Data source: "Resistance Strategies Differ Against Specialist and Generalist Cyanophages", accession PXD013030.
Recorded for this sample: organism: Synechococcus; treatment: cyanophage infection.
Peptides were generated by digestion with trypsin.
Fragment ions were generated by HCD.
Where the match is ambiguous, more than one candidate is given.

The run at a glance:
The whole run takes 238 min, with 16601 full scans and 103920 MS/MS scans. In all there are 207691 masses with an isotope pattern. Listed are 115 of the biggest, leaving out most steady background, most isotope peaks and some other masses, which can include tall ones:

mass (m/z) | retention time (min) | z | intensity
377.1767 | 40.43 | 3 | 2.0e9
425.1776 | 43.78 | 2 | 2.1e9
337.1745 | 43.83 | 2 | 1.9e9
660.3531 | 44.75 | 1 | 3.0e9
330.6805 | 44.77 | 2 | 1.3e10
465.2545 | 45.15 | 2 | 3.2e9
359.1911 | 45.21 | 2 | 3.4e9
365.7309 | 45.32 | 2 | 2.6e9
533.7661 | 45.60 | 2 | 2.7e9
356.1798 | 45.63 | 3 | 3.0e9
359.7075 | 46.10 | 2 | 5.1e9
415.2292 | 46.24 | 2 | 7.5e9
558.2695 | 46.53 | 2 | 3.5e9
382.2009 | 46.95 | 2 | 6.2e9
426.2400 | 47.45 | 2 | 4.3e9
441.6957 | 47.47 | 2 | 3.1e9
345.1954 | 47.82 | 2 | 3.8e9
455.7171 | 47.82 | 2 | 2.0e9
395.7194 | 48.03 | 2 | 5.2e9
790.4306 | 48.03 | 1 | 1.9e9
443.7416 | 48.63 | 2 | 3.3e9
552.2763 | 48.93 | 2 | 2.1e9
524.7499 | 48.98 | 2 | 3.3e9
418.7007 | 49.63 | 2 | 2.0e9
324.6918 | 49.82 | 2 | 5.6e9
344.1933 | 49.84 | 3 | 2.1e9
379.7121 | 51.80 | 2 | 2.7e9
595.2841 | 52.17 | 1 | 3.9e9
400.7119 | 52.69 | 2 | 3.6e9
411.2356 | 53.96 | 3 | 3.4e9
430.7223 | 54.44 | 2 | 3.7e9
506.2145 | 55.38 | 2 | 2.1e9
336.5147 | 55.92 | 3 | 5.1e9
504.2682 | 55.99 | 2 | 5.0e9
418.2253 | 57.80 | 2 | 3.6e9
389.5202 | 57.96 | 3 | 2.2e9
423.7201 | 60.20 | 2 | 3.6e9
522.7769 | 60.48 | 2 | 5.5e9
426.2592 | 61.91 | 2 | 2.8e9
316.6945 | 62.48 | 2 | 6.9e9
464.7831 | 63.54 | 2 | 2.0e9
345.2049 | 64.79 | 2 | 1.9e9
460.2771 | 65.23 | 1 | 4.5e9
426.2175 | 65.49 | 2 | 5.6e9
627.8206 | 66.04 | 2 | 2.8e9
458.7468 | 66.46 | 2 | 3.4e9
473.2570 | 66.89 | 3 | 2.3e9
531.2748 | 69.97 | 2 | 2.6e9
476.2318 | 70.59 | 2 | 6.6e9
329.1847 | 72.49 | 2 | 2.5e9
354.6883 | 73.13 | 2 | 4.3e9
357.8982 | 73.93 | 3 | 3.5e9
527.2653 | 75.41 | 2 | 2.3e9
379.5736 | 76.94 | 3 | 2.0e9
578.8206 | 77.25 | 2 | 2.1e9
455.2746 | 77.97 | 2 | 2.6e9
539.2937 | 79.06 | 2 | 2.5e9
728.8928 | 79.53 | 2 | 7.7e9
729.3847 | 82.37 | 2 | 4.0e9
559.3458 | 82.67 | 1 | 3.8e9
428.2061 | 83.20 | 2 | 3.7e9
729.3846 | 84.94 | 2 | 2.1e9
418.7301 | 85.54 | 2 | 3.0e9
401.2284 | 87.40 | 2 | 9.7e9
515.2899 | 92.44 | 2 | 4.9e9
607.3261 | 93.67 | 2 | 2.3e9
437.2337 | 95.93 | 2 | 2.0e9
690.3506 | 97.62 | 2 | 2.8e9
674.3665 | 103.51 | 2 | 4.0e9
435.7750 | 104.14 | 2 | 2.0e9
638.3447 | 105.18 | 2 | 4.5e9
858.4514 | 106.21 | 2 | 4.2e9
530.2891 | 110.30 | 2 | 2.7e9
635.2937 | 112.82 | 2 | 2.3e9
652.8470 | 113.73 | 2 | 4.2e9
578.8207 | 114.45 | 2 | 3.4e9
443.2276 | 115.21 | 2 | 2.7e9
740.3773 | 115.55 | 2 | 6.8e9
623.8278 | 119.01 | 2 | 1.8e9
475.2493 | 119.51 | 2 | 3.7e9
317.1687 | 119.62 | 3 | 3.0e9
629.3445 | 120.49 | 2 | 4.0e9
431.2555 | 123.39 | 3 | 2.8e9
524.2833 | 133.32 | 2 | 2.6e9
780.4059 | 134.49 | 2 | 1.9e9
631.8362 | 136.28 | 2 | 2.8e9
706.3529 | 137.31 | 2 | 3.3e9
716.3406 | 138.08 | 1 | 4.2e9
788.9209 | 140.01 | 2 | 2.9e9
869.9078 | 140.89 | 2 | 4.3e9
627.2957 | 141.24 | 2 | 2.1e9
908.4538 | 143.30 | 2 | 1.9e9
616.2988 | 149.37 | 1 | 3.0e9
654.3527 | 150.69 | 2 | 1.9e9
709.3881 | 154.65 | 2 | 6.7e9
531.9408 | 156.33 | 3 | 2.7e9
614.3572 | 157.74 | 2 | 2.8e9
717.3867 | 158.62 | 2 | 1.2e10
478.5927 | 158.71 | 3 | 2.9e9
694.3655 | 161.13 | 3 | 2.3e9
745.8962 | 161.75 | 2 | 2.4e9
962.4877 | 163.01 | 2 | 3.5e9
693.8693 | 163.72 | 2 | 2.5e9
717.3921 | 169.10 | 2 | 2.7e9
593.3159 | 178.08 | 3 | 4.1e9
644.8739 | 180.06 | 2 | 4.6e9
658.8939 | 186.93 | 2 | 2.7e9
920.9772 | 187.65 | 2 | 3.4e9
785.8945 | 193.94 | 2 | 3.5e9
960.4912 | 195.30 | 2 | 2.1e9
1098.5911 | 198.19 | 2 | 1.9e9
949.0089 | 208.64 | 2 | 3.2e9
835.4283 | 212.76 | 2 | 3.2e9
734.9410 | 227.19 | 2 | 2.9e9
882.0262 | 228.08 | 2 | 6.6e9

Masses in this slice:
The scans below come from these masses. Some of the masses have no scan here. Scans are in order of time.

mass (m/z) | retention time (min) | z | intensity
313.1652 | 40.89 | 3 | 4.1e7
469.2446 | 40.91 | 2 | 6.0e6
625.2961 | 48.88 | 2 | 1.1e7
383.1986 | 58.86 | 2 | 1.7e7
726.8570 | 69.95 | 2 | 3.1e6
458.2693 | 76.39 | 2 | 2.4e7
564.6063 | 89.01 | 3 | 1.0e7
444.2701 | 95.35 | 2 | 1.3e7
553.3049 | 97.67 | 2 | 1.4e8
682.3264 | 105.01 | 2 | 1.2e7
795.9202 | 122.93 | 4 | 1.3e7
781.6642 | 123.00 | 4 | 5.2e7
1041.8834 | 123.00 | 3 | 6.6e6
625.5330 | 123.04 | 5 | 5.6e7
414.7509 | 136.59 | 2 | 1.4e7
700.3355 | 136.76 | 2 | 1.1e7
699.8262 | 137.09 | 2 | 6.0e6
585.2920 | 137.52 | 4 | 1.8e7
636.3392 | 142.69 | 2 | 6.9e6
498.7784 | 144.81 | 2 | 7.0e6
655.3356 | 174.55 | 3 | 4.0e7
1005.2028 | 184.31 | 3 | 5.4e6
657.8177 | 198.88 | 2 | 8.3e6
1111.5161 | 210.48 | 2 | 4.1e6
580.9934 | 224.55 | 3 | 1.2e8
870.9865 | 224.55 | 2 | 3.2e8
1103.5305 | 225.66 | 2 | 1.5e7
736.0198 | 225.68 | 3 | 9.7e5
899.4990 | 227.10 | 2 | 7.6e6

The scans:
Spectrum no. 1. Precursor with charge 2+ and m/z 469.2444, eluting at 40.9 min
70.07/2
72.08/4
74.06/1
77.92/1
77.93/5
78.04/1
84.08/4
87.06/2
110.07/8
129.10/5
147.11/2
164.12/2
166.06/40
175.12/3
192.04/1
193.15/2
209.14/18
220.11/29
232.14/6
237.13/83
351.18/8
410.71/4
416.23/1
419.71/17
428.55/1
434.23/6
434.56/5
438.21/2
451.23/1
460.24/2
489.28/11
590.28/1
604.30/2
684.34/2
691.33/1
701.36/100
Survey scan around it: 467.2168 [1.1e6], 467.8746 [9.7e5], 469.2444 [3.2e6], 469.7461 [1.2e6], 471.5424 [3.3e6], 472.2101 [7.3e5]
Match: VHPDKEGR
How sure: 90%
Annotated peaks:
70.07,imm P
72.08,imm V
84.08,imm K-NH3
110.07,imm H
175.12,y1+
209.14,a2+
232.14,y2+
237.13,b2+
351.18,y6++
410.71,y7-H2O++
419.71,y7++
460.24,p-H2O++
489.28,y4+
604.30,y5+
684.34,y6-NH3+
701.36,y6+

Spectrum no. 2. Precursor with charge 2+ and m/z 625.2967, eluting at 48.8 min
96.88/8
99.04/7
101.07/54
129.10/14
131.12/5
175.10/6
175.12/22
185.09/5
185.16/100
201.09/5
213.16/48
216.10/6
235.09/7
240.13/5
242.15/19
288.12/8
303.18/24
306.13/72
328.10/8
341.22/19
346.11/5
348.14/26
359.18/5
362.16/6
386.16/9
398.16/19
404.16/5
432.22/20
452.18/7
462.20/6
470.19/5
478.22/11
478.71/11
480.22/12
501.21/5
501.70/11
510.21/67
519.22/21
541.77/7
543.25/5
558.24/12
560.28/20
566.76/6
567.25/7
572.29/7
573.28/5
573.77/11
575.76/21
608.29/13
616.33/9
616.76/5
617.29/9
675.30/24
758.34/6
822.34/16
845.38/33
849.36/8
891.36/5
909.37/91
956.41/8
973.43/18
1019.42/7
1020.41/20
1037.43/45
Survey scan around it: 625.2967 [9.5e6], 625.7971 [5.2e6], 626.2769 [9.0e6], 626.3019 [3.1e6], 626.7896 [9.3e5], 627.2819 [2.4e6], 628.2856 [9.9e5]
Match: VLQSM(+15.99)DQEQR
How sure: 99%
Annotated peaks:
101.07,imm Q
175.12,y1+
185.16,a2+
213.16,b2+
216.10,internal QS
242.15,internal LQ
303.18,y2+
341.22,b3+
432.22,y3+
510.21,y8-H2O++
519.22,y8++
543.25,y4-NH3+
560.28,y4+
566.76,y9-H2O++
567.25,y9-NH3++
575.76,y9++
675.30,y5+
758.34,y6-CH4SO+
822.34,y6+
845.38,y7-CH4SO+
891.36,y7-H2O+
909.37,y7+
973.43,y8-CH4SO+
1019.42,y8-H2O+
1020.41,y8-NH3+
1037.43,y8+

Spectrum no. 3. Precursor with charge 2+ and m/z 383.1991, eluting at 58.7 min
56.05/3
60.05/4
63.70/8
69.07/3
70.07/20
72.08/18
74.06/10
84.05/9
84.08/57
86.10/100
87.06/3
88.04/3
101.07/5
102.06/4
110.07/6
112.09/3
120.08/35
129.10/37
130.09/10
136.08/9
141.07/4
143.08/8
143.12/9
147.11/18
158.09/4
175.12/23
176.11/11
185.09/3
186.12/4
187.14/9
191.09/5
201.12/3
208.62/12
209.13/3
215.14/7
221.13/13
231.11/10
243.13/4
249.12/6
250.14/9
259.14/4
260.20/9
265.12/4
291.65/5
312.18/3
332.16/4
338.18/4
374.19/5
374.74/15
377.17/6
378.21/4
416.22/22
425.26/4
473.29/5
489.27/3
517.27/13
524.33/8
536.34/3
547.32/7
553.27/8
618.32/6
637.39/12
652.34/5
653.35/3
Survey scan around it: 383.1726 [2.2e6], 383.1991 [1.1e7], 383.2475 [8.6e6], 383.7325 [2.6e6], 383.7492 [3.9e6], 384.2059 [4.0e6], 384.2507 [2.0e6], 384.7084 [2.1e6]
Match: FTTPGSR
How sure: 90%
Annotated peaks:
60.05,imm S
70.07,imm P
74.06,imm T
112.09,imm R-NH3
120.08,imm F
158.09,y1-NH3+
175.12,y1+
208.62,y4++
221.13,a2+
231.11,b2-H2O+
249.12,b2+
250.14,y5-H2O++
259.14,y5++
332.16,b3-H2O+
374.19,p-H2O++
416.22,y4+
517.27,y5+
618.32,y6+

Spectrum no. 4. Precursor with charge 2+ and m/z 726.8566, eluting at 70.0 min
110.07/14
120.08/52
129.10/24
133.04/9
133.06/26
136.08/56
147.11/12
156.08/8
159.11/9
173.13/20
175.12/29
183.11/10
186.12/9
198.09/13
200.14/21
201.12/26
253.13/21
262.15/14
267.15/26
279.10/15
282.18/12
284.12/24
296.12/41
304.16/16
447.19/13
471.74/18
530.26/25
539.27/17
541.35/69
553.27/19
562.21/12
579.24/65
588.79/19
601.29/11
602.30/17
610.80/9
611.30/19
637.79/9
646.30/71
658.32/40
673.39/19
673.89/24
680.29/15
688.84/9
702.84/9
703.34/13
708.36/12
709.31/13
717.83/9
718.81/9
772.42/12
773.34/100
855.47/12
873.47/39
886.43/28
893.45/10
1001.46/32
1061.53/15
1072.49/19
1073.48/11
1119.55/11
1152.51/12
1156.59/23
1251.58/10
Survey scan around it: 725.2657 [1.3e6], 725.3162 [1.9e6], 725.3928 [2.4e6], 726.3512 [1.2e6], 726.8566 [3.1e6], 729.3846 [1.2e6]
Match: VTVSKQETPGEYN selected as M+1
How sure: 99%
Annotated peaks:
133.06,y1+
136.08,imm Y
173.13,a2+
183.11,b2-H2O+
201.12,b2+
279.10,y2-NH3+
282.18,b3-H2O+
284.12,internal PGE
296.12,y2+
447.19,internal PGEY
562.21,y5-NH3+
579.24,y5+
680.29,y6+
717.83,p-NH3++
772.42,b7+
855.47,b8-H2O+
873.47,b8+
1152.51,y10+
1156.59,b11+
1251.58,y11+

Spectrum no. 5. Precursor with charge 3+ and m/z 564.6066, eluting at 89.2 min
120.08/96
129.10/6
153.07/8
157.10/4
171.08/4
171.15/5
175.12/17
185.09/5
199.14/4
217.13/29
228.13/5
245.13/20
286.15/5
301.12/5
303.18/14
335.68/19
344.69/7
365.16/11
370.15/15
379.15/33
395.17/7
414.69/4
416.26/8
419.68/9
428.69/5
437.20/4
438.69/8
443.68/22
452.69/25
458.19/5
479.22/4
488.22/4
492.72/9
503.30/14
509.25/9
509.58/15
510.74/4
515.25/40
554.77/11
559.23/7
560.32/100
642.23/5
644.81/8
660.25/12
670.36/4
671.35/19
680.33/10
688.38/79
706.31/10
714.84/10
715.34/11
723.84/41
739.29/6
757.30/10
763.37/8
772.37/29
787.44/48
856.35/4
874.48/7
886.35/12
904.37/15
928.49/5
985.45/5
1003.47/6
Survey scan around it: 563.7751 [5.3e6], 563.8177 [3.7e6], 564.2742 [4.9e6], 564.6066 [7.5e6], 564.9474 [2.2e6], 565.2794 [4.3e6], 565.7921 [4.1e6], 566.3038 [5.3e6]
Match: no reliable match

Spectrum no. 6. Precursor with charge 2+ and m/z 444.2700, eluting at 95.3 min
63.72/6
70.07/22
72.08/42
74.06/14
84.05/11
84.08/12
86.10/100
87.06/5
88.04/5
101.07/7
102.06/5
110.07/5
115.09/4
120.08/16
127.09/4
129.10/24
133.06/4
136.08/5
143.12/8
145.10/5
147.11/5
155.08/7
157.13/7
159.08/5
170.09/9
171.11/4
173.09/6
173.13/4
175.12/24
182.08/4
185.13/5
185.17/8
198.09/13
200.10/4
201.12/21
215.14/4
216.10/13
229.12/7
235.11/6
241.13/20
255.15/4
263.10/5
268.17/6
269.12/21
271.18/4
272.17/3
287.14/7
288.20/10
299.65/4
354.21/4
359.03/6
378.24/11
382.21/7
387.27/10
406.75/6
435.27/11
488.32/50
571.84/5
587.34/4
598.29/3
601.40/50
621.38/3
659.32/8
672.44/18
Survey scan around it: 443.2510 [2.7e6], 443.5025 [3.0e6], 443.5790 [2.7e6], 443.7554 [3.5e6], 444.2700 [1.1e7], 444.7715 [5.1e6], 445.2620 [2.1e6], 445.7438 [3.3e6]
Match: GGTALTVIR
How sure: 99%
Annotated peaks:
72.08,imm V
74.06,imm T
86.10,imm L/I
87.06,a2+
145.10,internal TA-CO
155.08,internal TA-H2O
157.13,internal AL-CO
159.08,internal GT
173.09,internal TA
173.13,internal TV-CO
175.12,y1+
185.13,internal AL
198.09,b3-H2O+
201.12,internal TV
215.14,internal LT
216.10,b3+
269.12,b4-H2O+
271.18,y2-NH3+
287.14,b4+
288.20,y2+
378.24,y7-H2O++
382.21,b5-H2O+
387.27,y3+
406.75,y8-H2O++
488.32,y4+
601.40,y5+
672.44,y6+

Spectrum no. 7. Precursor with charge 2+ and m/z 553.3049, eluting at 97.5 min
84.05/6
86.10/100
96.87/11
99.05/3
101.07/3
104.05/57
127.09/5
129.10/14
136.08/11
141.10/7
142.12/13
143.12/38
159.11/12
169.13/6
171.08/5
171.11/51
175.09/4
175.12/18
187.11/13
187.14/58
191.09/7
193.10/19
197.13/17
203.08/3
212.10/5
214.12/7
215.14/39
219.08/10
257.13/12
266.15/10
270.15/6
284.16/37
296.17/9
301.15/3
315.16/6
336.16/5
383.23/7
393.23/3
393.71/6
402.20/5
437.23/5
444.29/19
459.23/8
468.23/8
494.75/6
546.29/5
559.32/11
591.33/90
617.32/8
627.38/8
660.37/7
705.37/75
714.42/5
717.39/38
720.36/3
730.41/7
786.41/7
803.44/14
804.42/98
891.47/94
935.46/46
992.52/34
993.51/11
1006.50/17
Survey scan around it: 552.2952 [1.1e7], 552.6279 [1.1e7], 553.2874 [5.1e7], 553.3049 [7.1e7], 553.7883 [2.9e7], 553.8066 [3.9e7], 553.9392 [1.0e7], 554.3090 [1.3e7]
Match: ITSVNPTFAR
How sure: 99%
Annotated peaks:
86.10,imm L/I
159.11,internal SV-CO
175.12,y1+
187.11,internal SV
187.14,a2+
197.13,b2-H2O+
212.10,internal NP
214.12,internal VN
215.14,b2+
284.16,b3-H2O+
296.17,y5++
301.15,internal SVN
383.23,b4-H2O+
393.23,y3+
402.20,internal TSVN
437.23,y8-H2O++
591.33,y5+
705.37,y6+
891.47,y8+
992.52,y9+

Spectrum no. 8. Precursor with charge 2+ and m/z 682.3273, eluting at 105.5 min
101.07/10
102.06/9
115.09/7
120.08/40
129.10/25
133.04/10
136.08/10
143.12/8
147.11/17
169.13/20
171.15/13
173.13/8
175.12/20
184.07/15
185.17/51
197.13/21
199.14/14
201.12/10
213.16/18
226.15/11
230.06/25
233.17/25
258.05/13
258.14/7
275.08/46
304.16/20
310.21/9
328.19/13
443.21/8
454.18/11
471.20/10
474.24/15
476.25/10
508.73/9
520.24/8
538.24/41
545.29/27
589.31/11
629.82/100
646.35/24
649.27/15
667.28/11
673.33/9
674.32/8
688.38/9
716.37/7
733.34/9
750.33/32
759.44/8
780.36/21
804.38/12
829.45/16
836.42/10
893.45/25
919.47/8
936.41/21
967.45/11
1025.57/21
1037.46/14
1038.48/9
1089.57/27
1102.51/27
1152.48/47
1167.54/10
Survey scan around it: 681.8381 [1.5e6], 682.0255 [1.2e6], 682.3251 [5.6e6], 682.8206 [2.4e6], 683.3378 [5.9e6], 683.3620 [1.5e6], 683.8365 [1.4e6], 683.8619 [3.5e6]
Match: C(+57.02)NPVLLEPM(+15.99)M(+15.99)K
How sure: 99%
Annotated peaks:
102.06,imm E
129.10,y1-H2O+
133.04,a1+
147.11,y1+
258.05,b2-NH3+
275.08,b2+
310.21,internal PVL
443.21,a4+
454.18,b4-NH3+
471.20,b4+
474.24,y4-CH4SO+
538.24,y4+
545.29,y9++
649.27,y5-H2O+
667.28,y5+
716.37,y6-CH4SO+
780.36,y6+
829.45,y7-CH4SO+
893.45,y7+
1025.57,y9-CH4SO+
1089.57,y9+

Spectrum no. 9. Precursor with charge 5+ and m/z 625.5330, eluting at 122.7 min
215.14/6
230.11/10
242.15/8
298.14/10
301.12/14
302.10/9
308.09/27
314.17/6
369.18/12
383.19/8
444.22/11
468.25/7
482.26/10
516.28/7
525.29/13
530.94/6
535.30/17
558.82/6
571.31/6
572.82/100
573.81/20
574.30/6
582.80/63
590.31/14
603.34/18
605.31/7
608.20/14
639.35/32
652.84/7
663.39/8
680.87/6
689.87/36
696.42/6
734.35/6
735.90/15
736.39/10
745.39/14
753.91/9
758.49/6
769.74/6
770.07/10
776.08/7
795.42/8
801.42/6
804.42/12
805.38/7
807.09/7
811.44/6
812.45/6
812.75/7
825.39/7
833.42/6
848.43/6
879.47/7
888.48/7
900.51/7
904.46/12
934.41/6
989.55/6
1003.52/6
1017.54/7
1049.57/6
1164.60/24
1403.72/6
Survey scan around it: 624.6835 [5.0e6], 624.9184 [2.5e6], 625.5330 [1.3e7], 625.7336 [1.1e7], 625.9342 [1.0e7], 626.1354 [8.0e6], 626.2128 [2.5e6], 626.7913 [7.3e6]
Match: AIESVAVEPSHSPVITQTIN(+0.98)GETVKPGPHK
How sure: 90%
Annotated peaks:
302.10,internal N(+0.98)GE
314.17,b3+
383.19,b4-H2O+
482.26,b5-H2O+
516.28,y10-H2O++
525.29,y10++
535.30,y5+
571.31,b6+
582.80,y11++
605.31,internal PSHSPV
639.35,y12++
663.39,y6+
680.87,y13-H2O++
689.87,y13++
745.39,y14-NH3++
753.91,y14++
795.42,y15-H2O++
804.42,y15++
1049.57,y10+
1164.60,y11+
1403.72,b14+

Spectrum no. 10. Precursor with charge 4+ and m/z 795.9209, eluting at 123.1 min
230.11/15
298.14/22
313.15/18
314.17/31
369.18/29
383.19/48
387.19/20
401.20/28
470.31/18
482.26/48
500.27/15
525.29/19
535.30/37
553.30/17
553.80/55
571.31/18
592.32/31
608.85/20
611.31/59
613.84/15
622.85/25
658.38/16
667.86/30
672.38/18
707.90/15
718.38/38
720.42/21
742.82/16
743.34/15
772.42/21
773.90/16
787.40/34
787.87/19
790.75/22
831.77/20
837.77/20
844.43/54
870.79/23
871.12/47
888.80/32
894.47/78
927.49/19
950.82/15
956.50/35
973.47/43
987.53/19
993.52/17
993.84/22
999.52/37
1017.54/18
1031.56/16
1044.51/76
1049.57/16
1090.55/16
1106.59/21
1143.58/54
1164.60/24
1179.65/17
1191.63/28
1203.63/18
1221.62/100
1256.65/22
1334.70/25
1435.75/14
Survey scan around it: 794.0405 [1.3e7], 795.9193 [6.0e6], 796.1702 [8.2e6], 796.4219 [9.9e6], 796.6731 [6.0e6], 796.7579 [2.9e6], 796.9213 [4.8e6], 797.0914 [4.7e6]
Match: no reliable match

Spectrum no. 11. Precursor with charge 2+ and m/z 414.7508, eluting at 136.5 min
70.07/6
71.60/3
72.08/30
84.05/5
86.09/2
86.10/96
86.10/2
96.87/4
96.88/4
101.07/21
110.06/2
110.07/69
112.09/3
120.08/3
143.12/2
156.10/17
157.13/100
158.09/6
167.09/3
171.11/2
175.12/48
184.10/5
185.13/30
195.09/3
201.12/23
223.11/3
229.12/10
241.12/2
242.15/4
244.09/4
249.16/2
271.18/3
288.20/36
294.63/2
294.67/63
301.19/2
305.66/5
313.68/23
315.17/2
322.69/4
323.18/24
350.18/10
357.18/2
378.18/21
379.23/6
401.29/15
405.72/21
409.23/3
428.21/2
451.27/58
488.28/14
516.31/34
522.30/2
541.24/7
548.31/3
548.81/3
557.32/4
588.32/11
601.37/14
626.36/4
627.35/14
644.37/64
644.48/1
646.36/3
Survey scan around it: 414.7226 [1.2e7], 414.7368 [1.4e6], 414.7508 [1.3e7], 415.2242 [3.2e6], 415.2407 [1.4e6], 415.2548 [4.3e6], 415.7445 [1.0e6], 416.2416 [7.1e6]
Match: ALQDLLR
How sure: 99%
Annotated peaks:
84.05,imm Q-NH3
86.10,imm L/I
101.07,imm Q
112.09,imm R-NH3
157.13,a2+
158.09,y1-NH3+
175.12,y1+
185.13,b2+
201.12,internal DL-CO
229.12,internal DL
242.15,internal LQ
244.09,internal QD
271.18,y2-NH3+
288.20,y2+
313.68,y5-H2O++
322.69,y5++
357.18,internal LQD
379.23,y6++
401.29,y3+
428.21,b4+
516.31,y4+
626.36,y5-H2O+
627.35,y5-NH3+
644.37,y5+

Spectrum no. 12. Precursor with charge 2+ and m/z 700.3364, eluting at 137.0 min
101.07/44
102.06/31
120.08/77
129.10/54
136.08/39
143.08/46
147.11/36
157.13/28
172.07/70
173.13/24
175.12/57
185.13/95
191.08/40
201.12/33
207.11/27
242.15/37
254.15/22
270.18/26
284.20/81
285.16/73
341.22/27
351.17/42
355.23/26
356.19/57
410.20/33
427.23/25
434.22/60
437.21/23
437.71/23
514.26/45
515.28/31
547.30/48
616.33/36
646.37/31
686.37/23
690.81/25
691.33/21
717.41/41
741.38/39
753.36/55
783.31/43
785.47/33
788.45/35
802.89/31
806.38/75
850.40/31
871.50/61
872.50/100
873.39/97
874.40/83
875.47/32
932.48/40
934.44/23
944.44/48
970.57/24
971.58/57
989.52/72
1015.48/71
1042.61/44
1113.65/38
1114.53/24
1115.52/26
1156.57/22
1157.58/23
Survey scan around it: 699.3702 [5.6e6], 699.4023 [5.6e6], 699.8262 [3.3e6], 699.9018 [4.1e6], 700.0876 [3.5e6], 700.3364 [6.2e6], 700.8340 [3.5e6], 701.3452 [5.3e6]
Match: FDM(+15.99)GGSAAVLGAMR selected as M+1
How sure: 90%
Annotated peaks:
120.08,imm F
175.12,y1+
434.22,y4+
547.30,y5+
646.37,y6+
691.33,p-NH3++
717.41,y7+
788.45,y8+
875.47,y9+
989.52,y11+

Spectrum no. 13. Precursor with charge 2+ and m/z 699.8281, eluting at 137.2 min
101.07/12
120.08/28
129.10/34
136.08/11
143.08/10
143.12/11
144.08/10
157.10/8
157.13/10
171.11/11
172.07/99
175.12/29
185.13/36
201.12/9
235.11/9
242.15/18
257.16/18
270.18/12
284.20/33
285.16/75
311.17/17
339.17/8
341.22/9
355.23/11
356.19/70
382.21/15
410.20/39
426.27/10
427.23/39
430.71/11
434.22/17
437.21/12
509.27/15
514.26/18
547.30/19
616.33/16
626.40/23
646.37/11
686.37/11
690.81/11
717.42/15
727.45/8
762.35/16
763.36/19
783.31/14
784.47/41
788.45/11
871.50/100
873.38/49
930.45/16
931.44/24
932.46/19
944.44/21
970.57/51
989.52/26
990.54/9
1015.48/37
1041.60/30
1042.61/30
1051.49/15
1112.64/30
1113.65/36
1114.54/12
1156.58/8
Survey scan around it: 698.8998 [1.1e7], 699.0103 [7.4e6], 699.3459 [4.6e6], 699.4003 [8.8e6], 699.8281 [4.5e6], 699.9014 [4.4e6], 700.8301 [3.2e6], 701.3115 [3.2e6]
Match: FDM(+15.99)GGSAAVLGAMR
How sure: 90%
Annotated peaks:
120.08,imm F
175.12,y1+
235.11,a2+
434.22,y4+
547.30,y5+
646.37,y6+
717.42,y7+
788.45,y8+
989.52,y11+

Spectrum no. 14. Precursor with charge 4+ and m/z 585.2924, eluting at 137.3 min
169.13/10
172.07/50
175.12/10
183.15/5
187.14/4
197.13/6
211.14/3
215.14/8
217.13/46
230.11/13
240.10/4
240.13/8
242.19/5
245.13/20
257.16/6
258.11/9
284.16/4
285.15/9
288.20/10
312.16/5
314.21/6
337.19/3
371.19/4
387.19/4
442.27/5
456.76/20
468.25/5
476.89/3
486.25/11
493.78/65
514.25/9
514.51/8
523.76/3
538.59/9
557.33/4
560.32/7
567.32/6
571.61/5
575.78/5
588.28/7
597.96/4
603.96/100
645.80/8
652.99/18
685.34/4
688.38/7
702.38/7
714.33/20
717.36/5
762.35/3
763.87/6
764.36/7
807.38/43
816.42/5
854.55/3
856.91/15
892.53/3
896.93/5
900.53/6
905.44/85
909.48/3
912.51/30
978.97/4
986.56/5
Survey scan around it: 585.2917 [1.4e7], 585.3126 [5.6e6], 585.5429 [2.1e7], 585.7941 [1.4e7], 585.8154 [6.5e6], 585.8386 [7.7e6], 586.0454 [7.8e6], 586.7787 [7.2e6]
Match: GNLPFPVSVHDEENTREELR
How sure: 99%
Annotated peaks:
169.13,internal PV-CO
172.07,b2+
175.12,y1+
183.15,internal LP-CO
197.13,internal PV
211.14,internal LP
217.13,internal PF-CO
245.13,internal PF
257.16,a3+
284.16,internal PVS
285.15,b3+
288.20,y2+
514.25,y17++++
514.51,y17++++ 13C
523.76,y8++
538.59,y13+++
571.61,y14+++
588.28,y9++
603.96,y15+++
645.80,y10++
652.99,y16+++
685.34,y17+++
714.33,y11++
763.87,y12++
764.36,y12++ 13C
807.38,y13++
856.91,y14++
896.93,b16++
905.44,y15++
978.97,y16++

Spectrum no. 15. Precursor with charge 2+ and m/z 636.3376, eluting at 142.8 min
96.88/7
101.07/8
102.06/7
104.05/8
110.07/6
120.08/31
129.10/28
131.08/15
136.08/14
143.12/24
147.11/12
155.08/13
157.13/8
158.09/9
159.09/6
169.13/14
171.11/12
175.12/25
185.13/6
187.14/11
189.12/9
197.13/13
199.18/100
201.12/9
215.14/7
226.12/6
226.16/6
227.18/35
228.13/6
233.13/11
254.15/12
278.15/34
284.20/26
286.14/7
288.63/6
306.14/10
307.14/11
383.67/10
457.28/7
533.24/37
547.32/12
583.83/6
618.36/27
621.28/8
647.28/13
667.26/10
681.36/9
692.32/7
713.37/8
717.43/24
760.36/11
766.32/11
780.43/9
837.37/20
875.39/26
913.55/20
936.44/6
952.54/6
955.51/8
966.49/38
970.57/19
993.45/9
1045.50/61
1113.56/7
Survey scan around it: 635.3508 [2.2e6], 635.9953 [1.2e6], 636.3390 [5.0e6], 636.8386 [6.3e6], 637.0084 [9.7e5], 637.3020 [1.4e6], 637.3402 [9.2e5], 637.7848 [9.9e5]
Match: IIGIDINPEC(+57.02)K
How sure: 99%
Annotated peaks:
102.06,imm E
129.10,y1-H2O+
147.11,y1+
199.18,a2+
227.18,b2+
284.20,b3+
286.14,internal GID
307.14,y2+
533.24,y4+
647.28,y5+
760.36,y6+
875.39,y7+
1045.50,y9+
Likely also present: HTNPC(+57.02)GVAVGPVVASALTR, charge 3, m/z 636.01; its peaks: y1+ 175.12, y6+ 618.36, b6+ 667.26, y7+ 717.43, b8+ 837.37, y9+ 913.55, b9+ 936.44, y10+ 970.57

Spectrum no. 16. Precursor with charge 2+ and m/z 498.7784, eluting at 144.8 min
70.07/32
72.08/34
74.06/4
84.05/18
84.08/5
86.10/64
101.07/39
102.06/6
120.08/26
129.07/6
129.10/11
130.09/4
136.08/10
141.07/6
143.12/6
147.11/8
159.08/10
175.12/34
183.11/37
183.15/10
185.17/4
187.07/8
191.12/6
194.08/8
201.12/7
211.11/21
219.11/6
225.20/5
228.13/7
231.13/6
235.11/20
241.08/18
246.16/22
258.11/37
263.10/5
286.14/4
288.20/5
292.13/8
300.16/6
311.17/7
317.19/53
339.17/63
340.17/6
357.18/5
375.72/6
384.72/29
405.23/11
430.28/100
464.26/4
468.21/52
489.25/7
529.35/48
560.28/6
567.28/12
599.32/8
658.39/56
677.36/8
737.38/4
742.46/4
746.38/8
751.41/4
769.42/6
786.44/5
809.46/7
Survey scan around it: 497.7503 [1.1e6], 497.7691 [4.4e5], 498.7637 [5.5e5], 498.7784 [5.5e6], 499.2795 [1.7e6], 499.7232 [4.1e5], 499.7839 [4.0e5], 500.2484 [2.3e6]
Match: (-17.03)-QVQEVLAAR
How sure: 99%
Annotated peaks:
72.08,imm V
84.05,a1+
86.10,imm L/I
101.07,imm Q
102.06,imm E
175.12,y1+
183.11,a2+
194.08,b2-NH3+
211.11,b2+
228.13,internal VQ
246.16,y2+
258.11,internal QE
311.17,a3+
317.19,y3+
339.17,b3+
357.18,internal VQE
384.72,y7-H2O++
430.28,y4+
468.21,b4+
529.35,y5+
567.28,b5+
658.39,y6+
769.42,y7-NH3+
786.44,y7+

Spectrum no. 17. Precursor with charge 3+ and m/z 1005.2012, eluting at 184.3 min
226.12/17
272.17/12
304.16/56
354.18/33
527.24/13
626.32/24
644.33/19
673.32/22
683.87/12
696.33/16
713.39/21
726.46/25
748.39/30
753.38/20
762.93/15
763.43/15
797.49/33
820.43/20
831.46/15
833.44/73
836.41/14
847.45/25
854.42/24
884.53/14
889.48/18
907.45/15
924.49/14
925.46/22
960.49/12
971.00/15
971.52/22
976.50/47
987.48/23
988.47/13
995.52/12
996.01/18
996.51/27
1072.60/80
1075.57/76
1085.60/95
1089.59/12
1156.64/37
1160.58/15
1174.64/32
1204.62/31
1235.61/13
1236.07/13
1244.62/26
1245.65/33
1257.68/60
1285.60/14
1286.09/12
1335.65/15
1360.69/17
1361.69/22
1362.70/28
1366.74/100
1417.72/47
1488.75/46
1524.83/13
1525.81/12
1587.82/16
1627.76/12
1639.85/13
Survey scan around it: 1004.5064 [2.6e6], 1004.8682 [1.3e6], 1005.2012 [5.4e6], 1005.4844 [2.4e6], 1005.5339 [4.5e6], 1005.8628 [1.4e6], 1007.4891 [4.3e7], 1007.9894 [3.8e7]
Match: RLETLLASSTPQQVAGDAVVEVNTTDGIK selected as M+1
How sure: 99%
Annotated peaks:
354.18,internal PQQ
713.39,b13++
726.46,b6+
748.39,y7+
762.93,b14++
763.43,b14++ 13C
797.49,b7+
847.45,y8+
884.53,b8+
971.00,y19++
976.50,y9+
1072.60,b10+
1075.57,y10+
1156.64,y11-H2O+
1174.64,y11+
1245.65,y12+
1360.69,y13+
1361.69,y13+ 13C
1362.70,y13+ 13C2
1417.72,y14+
1488.75,y15+
1524.83,b14+
1587.82,y16+

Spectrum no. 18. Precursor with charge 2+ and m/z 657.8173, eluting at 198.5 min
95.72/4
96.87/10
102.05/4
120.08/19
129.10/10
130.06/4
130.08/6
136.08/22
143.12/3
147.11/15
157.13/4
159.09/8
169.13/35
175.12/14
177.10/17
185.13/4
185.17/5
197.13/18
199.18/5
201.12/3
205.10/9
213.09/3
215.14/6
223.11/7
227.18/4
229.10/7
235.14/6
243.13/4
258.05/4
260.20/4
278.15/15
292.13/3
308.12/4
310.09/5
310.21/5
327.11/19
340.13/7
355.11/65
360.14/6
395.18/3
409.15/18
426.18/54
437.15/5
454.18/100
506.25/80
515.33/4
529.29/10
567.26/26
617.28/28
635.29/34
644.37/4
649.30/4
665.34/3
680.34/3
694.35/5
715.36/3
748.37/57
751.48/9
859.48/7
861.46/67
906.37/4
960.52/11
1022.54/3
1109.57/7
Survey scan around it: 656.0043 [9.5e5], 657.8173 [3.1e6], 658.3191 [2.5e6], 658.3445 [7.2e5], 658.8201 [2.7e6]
Match: C(+57.02)N(-17.03)PVLLEPMMK
How sure: 90%
Annotated peaks:
102.05,imm E
129.10,y1-H2O+
130.08,y1-NH3+
147.11,y1+
169.13,internal PV-CO
197.13,internal PV
199.18,internal LL-CO
215.14,internal LE-CO
227.18,internal LL
229.10,internal PM
243.13,internal LE
258.05,b2+
278.15,y2+
310.21,internal PVL
327.11,a3+
355.11,b3+
360.14,internal PMM
426.18,a4+
437.15,b4-NH3+
454.18,b4+
506.25,y4+
529.29,y9++
567.26,b5+
617.28,y5-H2O+
635.29,y5+
649.30,p-NH3++
680.34,b6+
748.37,y6+
861.46,y7+
960.52,y8+

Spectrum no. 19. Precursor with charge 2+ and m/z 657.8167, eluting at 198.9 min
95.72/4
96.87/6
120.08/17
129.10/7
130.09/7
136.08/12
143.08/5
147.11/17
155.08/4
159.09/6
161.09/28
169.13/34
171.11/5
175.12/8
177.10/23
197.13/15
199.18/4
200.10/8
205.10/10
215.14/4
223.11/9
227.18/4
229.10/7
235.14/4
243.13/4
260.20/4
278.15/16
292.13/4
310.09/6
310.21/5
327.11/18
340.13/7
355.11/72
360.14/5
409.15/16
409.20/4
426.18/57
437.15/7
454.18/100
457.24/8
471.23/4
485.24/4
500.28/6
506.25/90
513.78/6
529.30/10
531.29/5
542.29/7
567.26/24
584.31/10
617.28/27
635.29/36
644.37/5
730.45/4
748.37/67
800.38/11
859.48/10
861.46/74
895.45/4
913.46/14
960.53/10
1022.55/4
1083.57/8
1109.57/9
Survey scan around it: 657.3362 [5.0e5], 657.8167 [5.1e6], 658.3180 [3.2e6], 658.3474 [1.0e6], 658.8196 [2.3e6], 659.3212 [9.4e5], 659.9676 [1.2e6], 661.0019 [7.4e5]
The same precursor as scan 18 and at about the same time. Recurring here: scan 18's y1+, y2+, y4+, y5+, y6+, y7+, y8+ and y9++.
Match: C(+57.02)N(-17.03)PVLLEPMMK
How sure: 90%
Annotated peaks:
129.10,y1-H2O+
130.09,y1-NH3+
147.11,y1+
169.13,internal PV-CO
197.13,internal PV
199.18,internal LL-CO
215.14,internal LE-CO
227.18,internal LL
229.10,internal PM
243.13,internal LE
278.15,y2+
310.21,internal PVL
327.11,a3+
355.11,b3+
360.14,internal PMM
409.20,y3+
426.18,a4+
437.15,b4-NH3+
454.18,b4+
471.23,internal LEPM
506.25,y4+
529.30,y9++
567.26,b5+
617.28,y5-H2O+
635.29,y5+
748.37,y6+
861.46,y7+
960.53,y8+

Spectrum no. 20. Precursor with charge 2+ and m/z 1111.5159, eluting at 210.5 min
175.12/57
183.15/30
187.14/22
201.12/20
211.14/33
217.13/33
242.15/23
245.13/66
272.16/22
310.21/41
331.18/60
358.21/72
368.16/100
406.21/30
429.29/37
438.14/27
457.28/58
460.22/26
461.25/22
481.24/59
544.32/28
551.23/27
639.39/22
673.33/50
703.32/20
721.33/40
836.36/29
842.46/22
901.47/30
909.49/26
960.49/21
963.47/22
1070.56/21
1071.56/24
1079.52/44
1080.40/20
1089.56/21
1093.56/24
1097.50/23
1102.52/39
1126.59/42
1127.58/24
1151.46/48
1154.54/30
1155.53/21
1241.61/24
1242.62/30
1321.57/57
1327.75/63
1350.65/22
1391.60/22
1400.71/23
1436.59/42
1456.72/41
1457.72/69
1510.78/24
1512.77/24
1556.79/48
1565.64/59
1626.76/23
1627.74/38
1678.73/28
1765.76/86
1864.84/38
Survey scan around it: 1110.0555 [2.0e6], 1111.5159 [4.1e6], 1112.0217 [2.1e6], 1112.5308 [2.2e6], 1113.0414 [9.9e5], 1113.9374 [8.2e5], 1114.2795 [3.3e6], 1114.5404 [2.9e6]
Match: FPIVSIEDGLAEDDWEGW(+15.99)K
How sure: 70%
Annotated peaks:
217.13,a2+
242.15,internal GLA
245.13,b2+
310.21,internal PIV
331.18,y2-H2O+
358.21,b3+
406.21,y3+
429.29,a4+
457.28,b4+
544.32,b5+
639.39,b6-H2O+
703.32,y5-H2O+
721.33,y5+
836.36,y6+
901.47,b8+
1071.56,b10+
1102.52,p-H2O++
1151.46,y9+
1321.57,y11+
1436.59,y12+
1565.64,y13+
1678.73,y14+
1765.76,y15+
1864.84,y16+

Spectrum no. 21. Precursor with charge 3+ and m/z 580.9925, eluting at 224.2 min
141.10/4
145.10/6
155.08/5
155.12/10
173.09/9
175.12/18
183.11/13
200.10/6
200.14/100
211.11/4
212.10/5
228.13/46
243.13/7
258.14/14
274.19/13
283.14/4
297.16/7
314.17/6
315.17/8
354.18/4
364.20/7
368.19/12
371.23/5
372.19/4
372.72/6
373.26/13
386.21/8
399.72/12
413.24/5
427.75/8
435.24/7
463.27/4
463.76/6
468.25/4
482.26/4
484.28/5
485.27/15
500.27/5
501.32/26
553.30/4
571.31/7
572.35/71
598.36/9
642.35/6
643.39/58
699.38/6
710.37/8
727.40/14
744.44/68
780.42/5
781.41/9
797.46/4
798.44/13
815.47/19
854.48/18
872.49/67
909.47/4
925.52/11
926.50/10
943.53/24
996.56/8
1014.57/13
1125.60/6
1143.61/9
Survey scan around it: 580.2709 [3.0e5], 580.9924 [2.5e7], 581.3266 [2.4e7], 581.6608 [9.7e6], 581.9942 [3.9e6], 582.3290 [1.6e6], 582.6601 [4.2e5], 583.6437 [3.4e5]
Match: NLSAVLEAAGATAAQVVR
How sure: 99%
Annotated peaks:
145.10,internal AT-CO
155.08,internal AT-H2O
173.09,internal AT
175.12,y1+
200.10,internal AQ
200.14,a2+
211.11,b2-NH3+
228.13,b2+
243.13,internal LE
258.14,internal SAV
274.19,y2+
297.16,b3-H2O+
314.17,internal LEA
315.17,b3+
368.19,b4-H2O+
371.23,internal LSAV
372.19,internal TAAQ
372.72,y7++
373.26,y3+
386.21,b4+
413.24,internal AVLE
427.75,y9-H2O++
463.27,y10-H2O++
463.76,y10-NH3++
468.25,b5-NH3+
484.28,y4-NH3+
485.27,b5+
501.32,y4+
572.35,y5+
598.36,b6+
643.39,y6+
710.37,b7-NH3+
727.40,b7+
744.44,y7+
780.42,b8-H2O+
781.41,b8-NH3+
797.46,y8-H2O+
798.44,b8+
815.47,y8+
854.48,y9-H2O+
872.49,y9+
909.47,b10-NH3+
925.52,y10-H2O+
943.53,y10+
996.56,y11-H2O+
1014.57,y11+
1125.60,y12-H2O+
1143.61,y12+

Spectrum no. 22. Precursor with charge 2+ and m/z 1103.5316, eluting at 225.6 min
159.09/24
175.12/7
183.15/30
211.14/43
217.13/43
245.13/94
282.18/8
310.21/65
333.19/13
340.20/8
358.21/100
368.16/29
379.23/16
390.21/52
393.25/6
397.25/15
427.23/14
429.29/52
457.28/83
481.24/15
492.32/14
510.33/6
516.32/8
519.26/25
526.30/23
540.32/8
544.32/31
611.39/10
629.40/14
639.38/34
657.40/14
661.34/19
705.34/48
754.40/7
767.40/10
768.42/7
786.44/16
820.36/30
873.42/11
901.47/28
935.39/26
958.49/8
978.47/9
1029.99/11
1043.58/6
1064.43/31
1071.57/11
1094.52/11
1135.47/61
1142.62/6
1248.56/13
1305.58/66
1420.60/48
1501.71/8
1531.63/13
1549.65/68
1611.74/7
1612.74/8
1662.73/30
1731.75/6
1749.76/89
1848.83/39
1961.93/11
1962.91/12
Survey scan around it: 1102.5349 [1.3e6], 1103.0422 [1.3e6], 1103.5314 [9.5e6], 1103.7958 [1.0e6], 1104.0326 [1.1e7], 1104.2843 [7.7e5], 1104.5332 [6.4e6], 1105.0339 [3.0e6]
Match: FPIVSIEDGLAEDDWEGWK
How sure: 90%
Annotated peaks:
159.09,imm W
183.15,internal PI-CO
211.14,internal PI
217.13,a2+
245.13,b2+
310.21,internal PIV
333.19,y2+
340.20,b3-H2O+
358.21,b3+
390.21,y3+
397.25,internal PIVS
429.29,a4+
457.28,b4+
510.33,internal PIVSI
516.32,a5+
519.26,y4+
526.30,b5-H2O+
544.32,b5+
629.40,a6+
639.38,b6-H2O+
657.40,b6+
705.34,y5+
786.44,b7+
820.36,y6+
901.47,b8+
935.39,y7+
958.49,b9+
1029.99,y18++
1043.58,a10+
1064.43,y8+
1071.57,b10+
1094.52,p-H2O++
1135.47,y9+
1142.62,b11+
1248.56,y10+
1305.58,y11+
1420.60,y12+
1501.71,b14+
1531.63,y13-H2O+
1549.65,y13+
1662.73,y14+
1731.75,y15-H2O+
1749.76,y15+
1848.83,y16+
1961.93,y17+

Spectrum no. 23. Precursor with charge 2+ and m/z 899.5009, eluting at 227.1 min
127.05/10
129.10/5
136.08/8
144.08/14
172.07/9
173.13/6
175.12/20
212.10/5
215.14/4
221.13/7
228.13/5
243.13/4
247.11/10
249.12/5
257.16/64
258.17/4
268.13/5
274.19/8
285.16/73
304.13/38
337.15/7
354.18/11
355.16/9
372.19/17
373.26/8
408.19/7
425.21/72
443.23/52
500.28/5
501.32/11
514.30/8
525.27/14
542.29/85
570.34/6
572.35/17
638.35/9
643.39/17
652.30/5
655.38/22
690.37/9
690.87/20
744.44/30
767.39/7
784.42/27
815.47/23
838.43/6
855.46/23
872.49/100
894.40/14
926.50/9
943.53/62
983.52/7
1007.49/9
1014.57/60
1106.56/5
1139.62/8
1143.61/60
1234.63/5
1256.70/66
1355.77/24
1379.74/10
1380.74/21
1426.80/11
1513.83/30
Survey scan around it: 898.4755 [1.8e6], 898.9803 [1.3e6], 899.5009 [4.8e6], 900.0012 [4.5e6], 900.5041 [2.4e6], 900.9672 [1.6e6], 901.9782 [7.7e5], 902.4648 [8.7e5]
Match: (+57.02)-NLSAVLEAAGATAAQVVR
How sure: 35%
Annotated peaks:
144.08,a1+
172.07,b1+
175.12,y1+
215.14,internal LE-CO
228.13,internal QV
243.13,internal LE
257.16,a2+
268.13,b2-NH3+
274.19,y2+
285.16,b2+
354.18,b3-H2O+
355.16,b3-NH3+
372.19,b3+
373.26,y3+
425.21,b4-H2O+
443.23,b4+
501.32,y4+
514.30,a5+
525.27,b5-NH3+
542.29,b5+
572.35,y5+
638.35,b6-NH3+
643.39,y6+
655.38,b6+
744.44,y7+
767.39,b7-NH3+
784.42,b7+
815.47,y8+
838.43,b8-NH3+
855.46,b8+
872.49,y9+
926.50,b9+
943.53,y10+
983.52,b10+
1014.57,y11+
1143.61,y12+
1256.70,y13+
1355.77,y14+
1426.80,y15+
1513.83,y16+

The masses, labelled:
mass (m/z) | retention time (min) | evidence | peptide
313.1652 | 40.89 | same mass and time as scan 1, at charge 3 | VHPDKEGR
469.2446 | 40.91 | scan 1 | VHPDKEGR
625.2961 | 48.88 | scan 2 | VLQSM(+15.99)DQEQR
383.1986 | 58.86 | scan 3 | FTTPGSR
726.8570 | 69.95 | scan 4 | VTVSKQETPGEYN selected as M+1
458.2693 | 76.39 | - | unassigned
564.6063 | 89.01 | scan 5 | unassigned
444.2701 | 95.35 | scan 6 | GGTALTVIR
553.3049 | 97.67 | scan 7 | ITSVNPTFAR
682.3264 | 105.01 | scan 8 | C(+57.02)NPVLLEPM(+15.99)M(+15.99)K
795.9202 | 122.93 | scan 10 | unassigned
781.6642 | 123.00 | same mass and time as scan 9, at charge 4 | AIESVAVEPSHSPVITQTIN(+0.98)GETVKPGPHK
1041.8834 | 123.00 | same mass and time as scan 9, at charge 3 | AIESVAVEPSHSPVITQTIN(+0.98)GETVKPGPHK
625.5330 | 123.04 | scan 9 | AIESVAVEPSHSPVITQTIN(+0.98)GETVKPGPHK
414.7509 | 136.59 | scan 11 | ALQDLLR
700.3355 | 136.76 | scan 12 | FDM(+15.99)GGSAAVLGAMR selected as M+1
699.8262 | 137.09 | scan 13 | FDM(+15.99)GGSAAVLGAMR
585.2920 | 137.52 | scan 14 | GNLPFPVSVHDEENTREELR
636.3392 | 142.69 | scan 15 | IIGIDINPEC(+57.02)K
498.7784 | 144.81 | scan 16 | (-17.03)-QVQEVLAAR
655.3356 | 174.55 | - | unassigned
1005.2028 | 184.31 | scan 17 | RLETLLASSTPQQVAGDAVVEVNTTDGIK selected as M+1
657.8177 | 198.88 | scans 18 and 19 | C(+57.02)N(-17.03)PVLLEPMMK
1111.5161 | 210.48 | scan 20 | FPIVSIEDGLAEDDWEGW(+15.99)K (uncertain)
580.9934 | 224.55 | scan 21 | NLSAVLEAAGATAAQVVR
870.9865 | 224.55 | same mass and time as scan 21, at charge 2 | NLSAVLEAAGATAAQVVR
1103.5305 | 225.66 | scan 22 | FPIVSIEDGLAEDDWEGWK
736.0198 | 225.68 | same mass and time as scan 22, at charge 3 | FPIVSIEDGLAEDDWEGWK
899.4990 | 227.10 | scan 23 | (+57.02)-NLSAVLEAAGATAAQVVR (only a guess)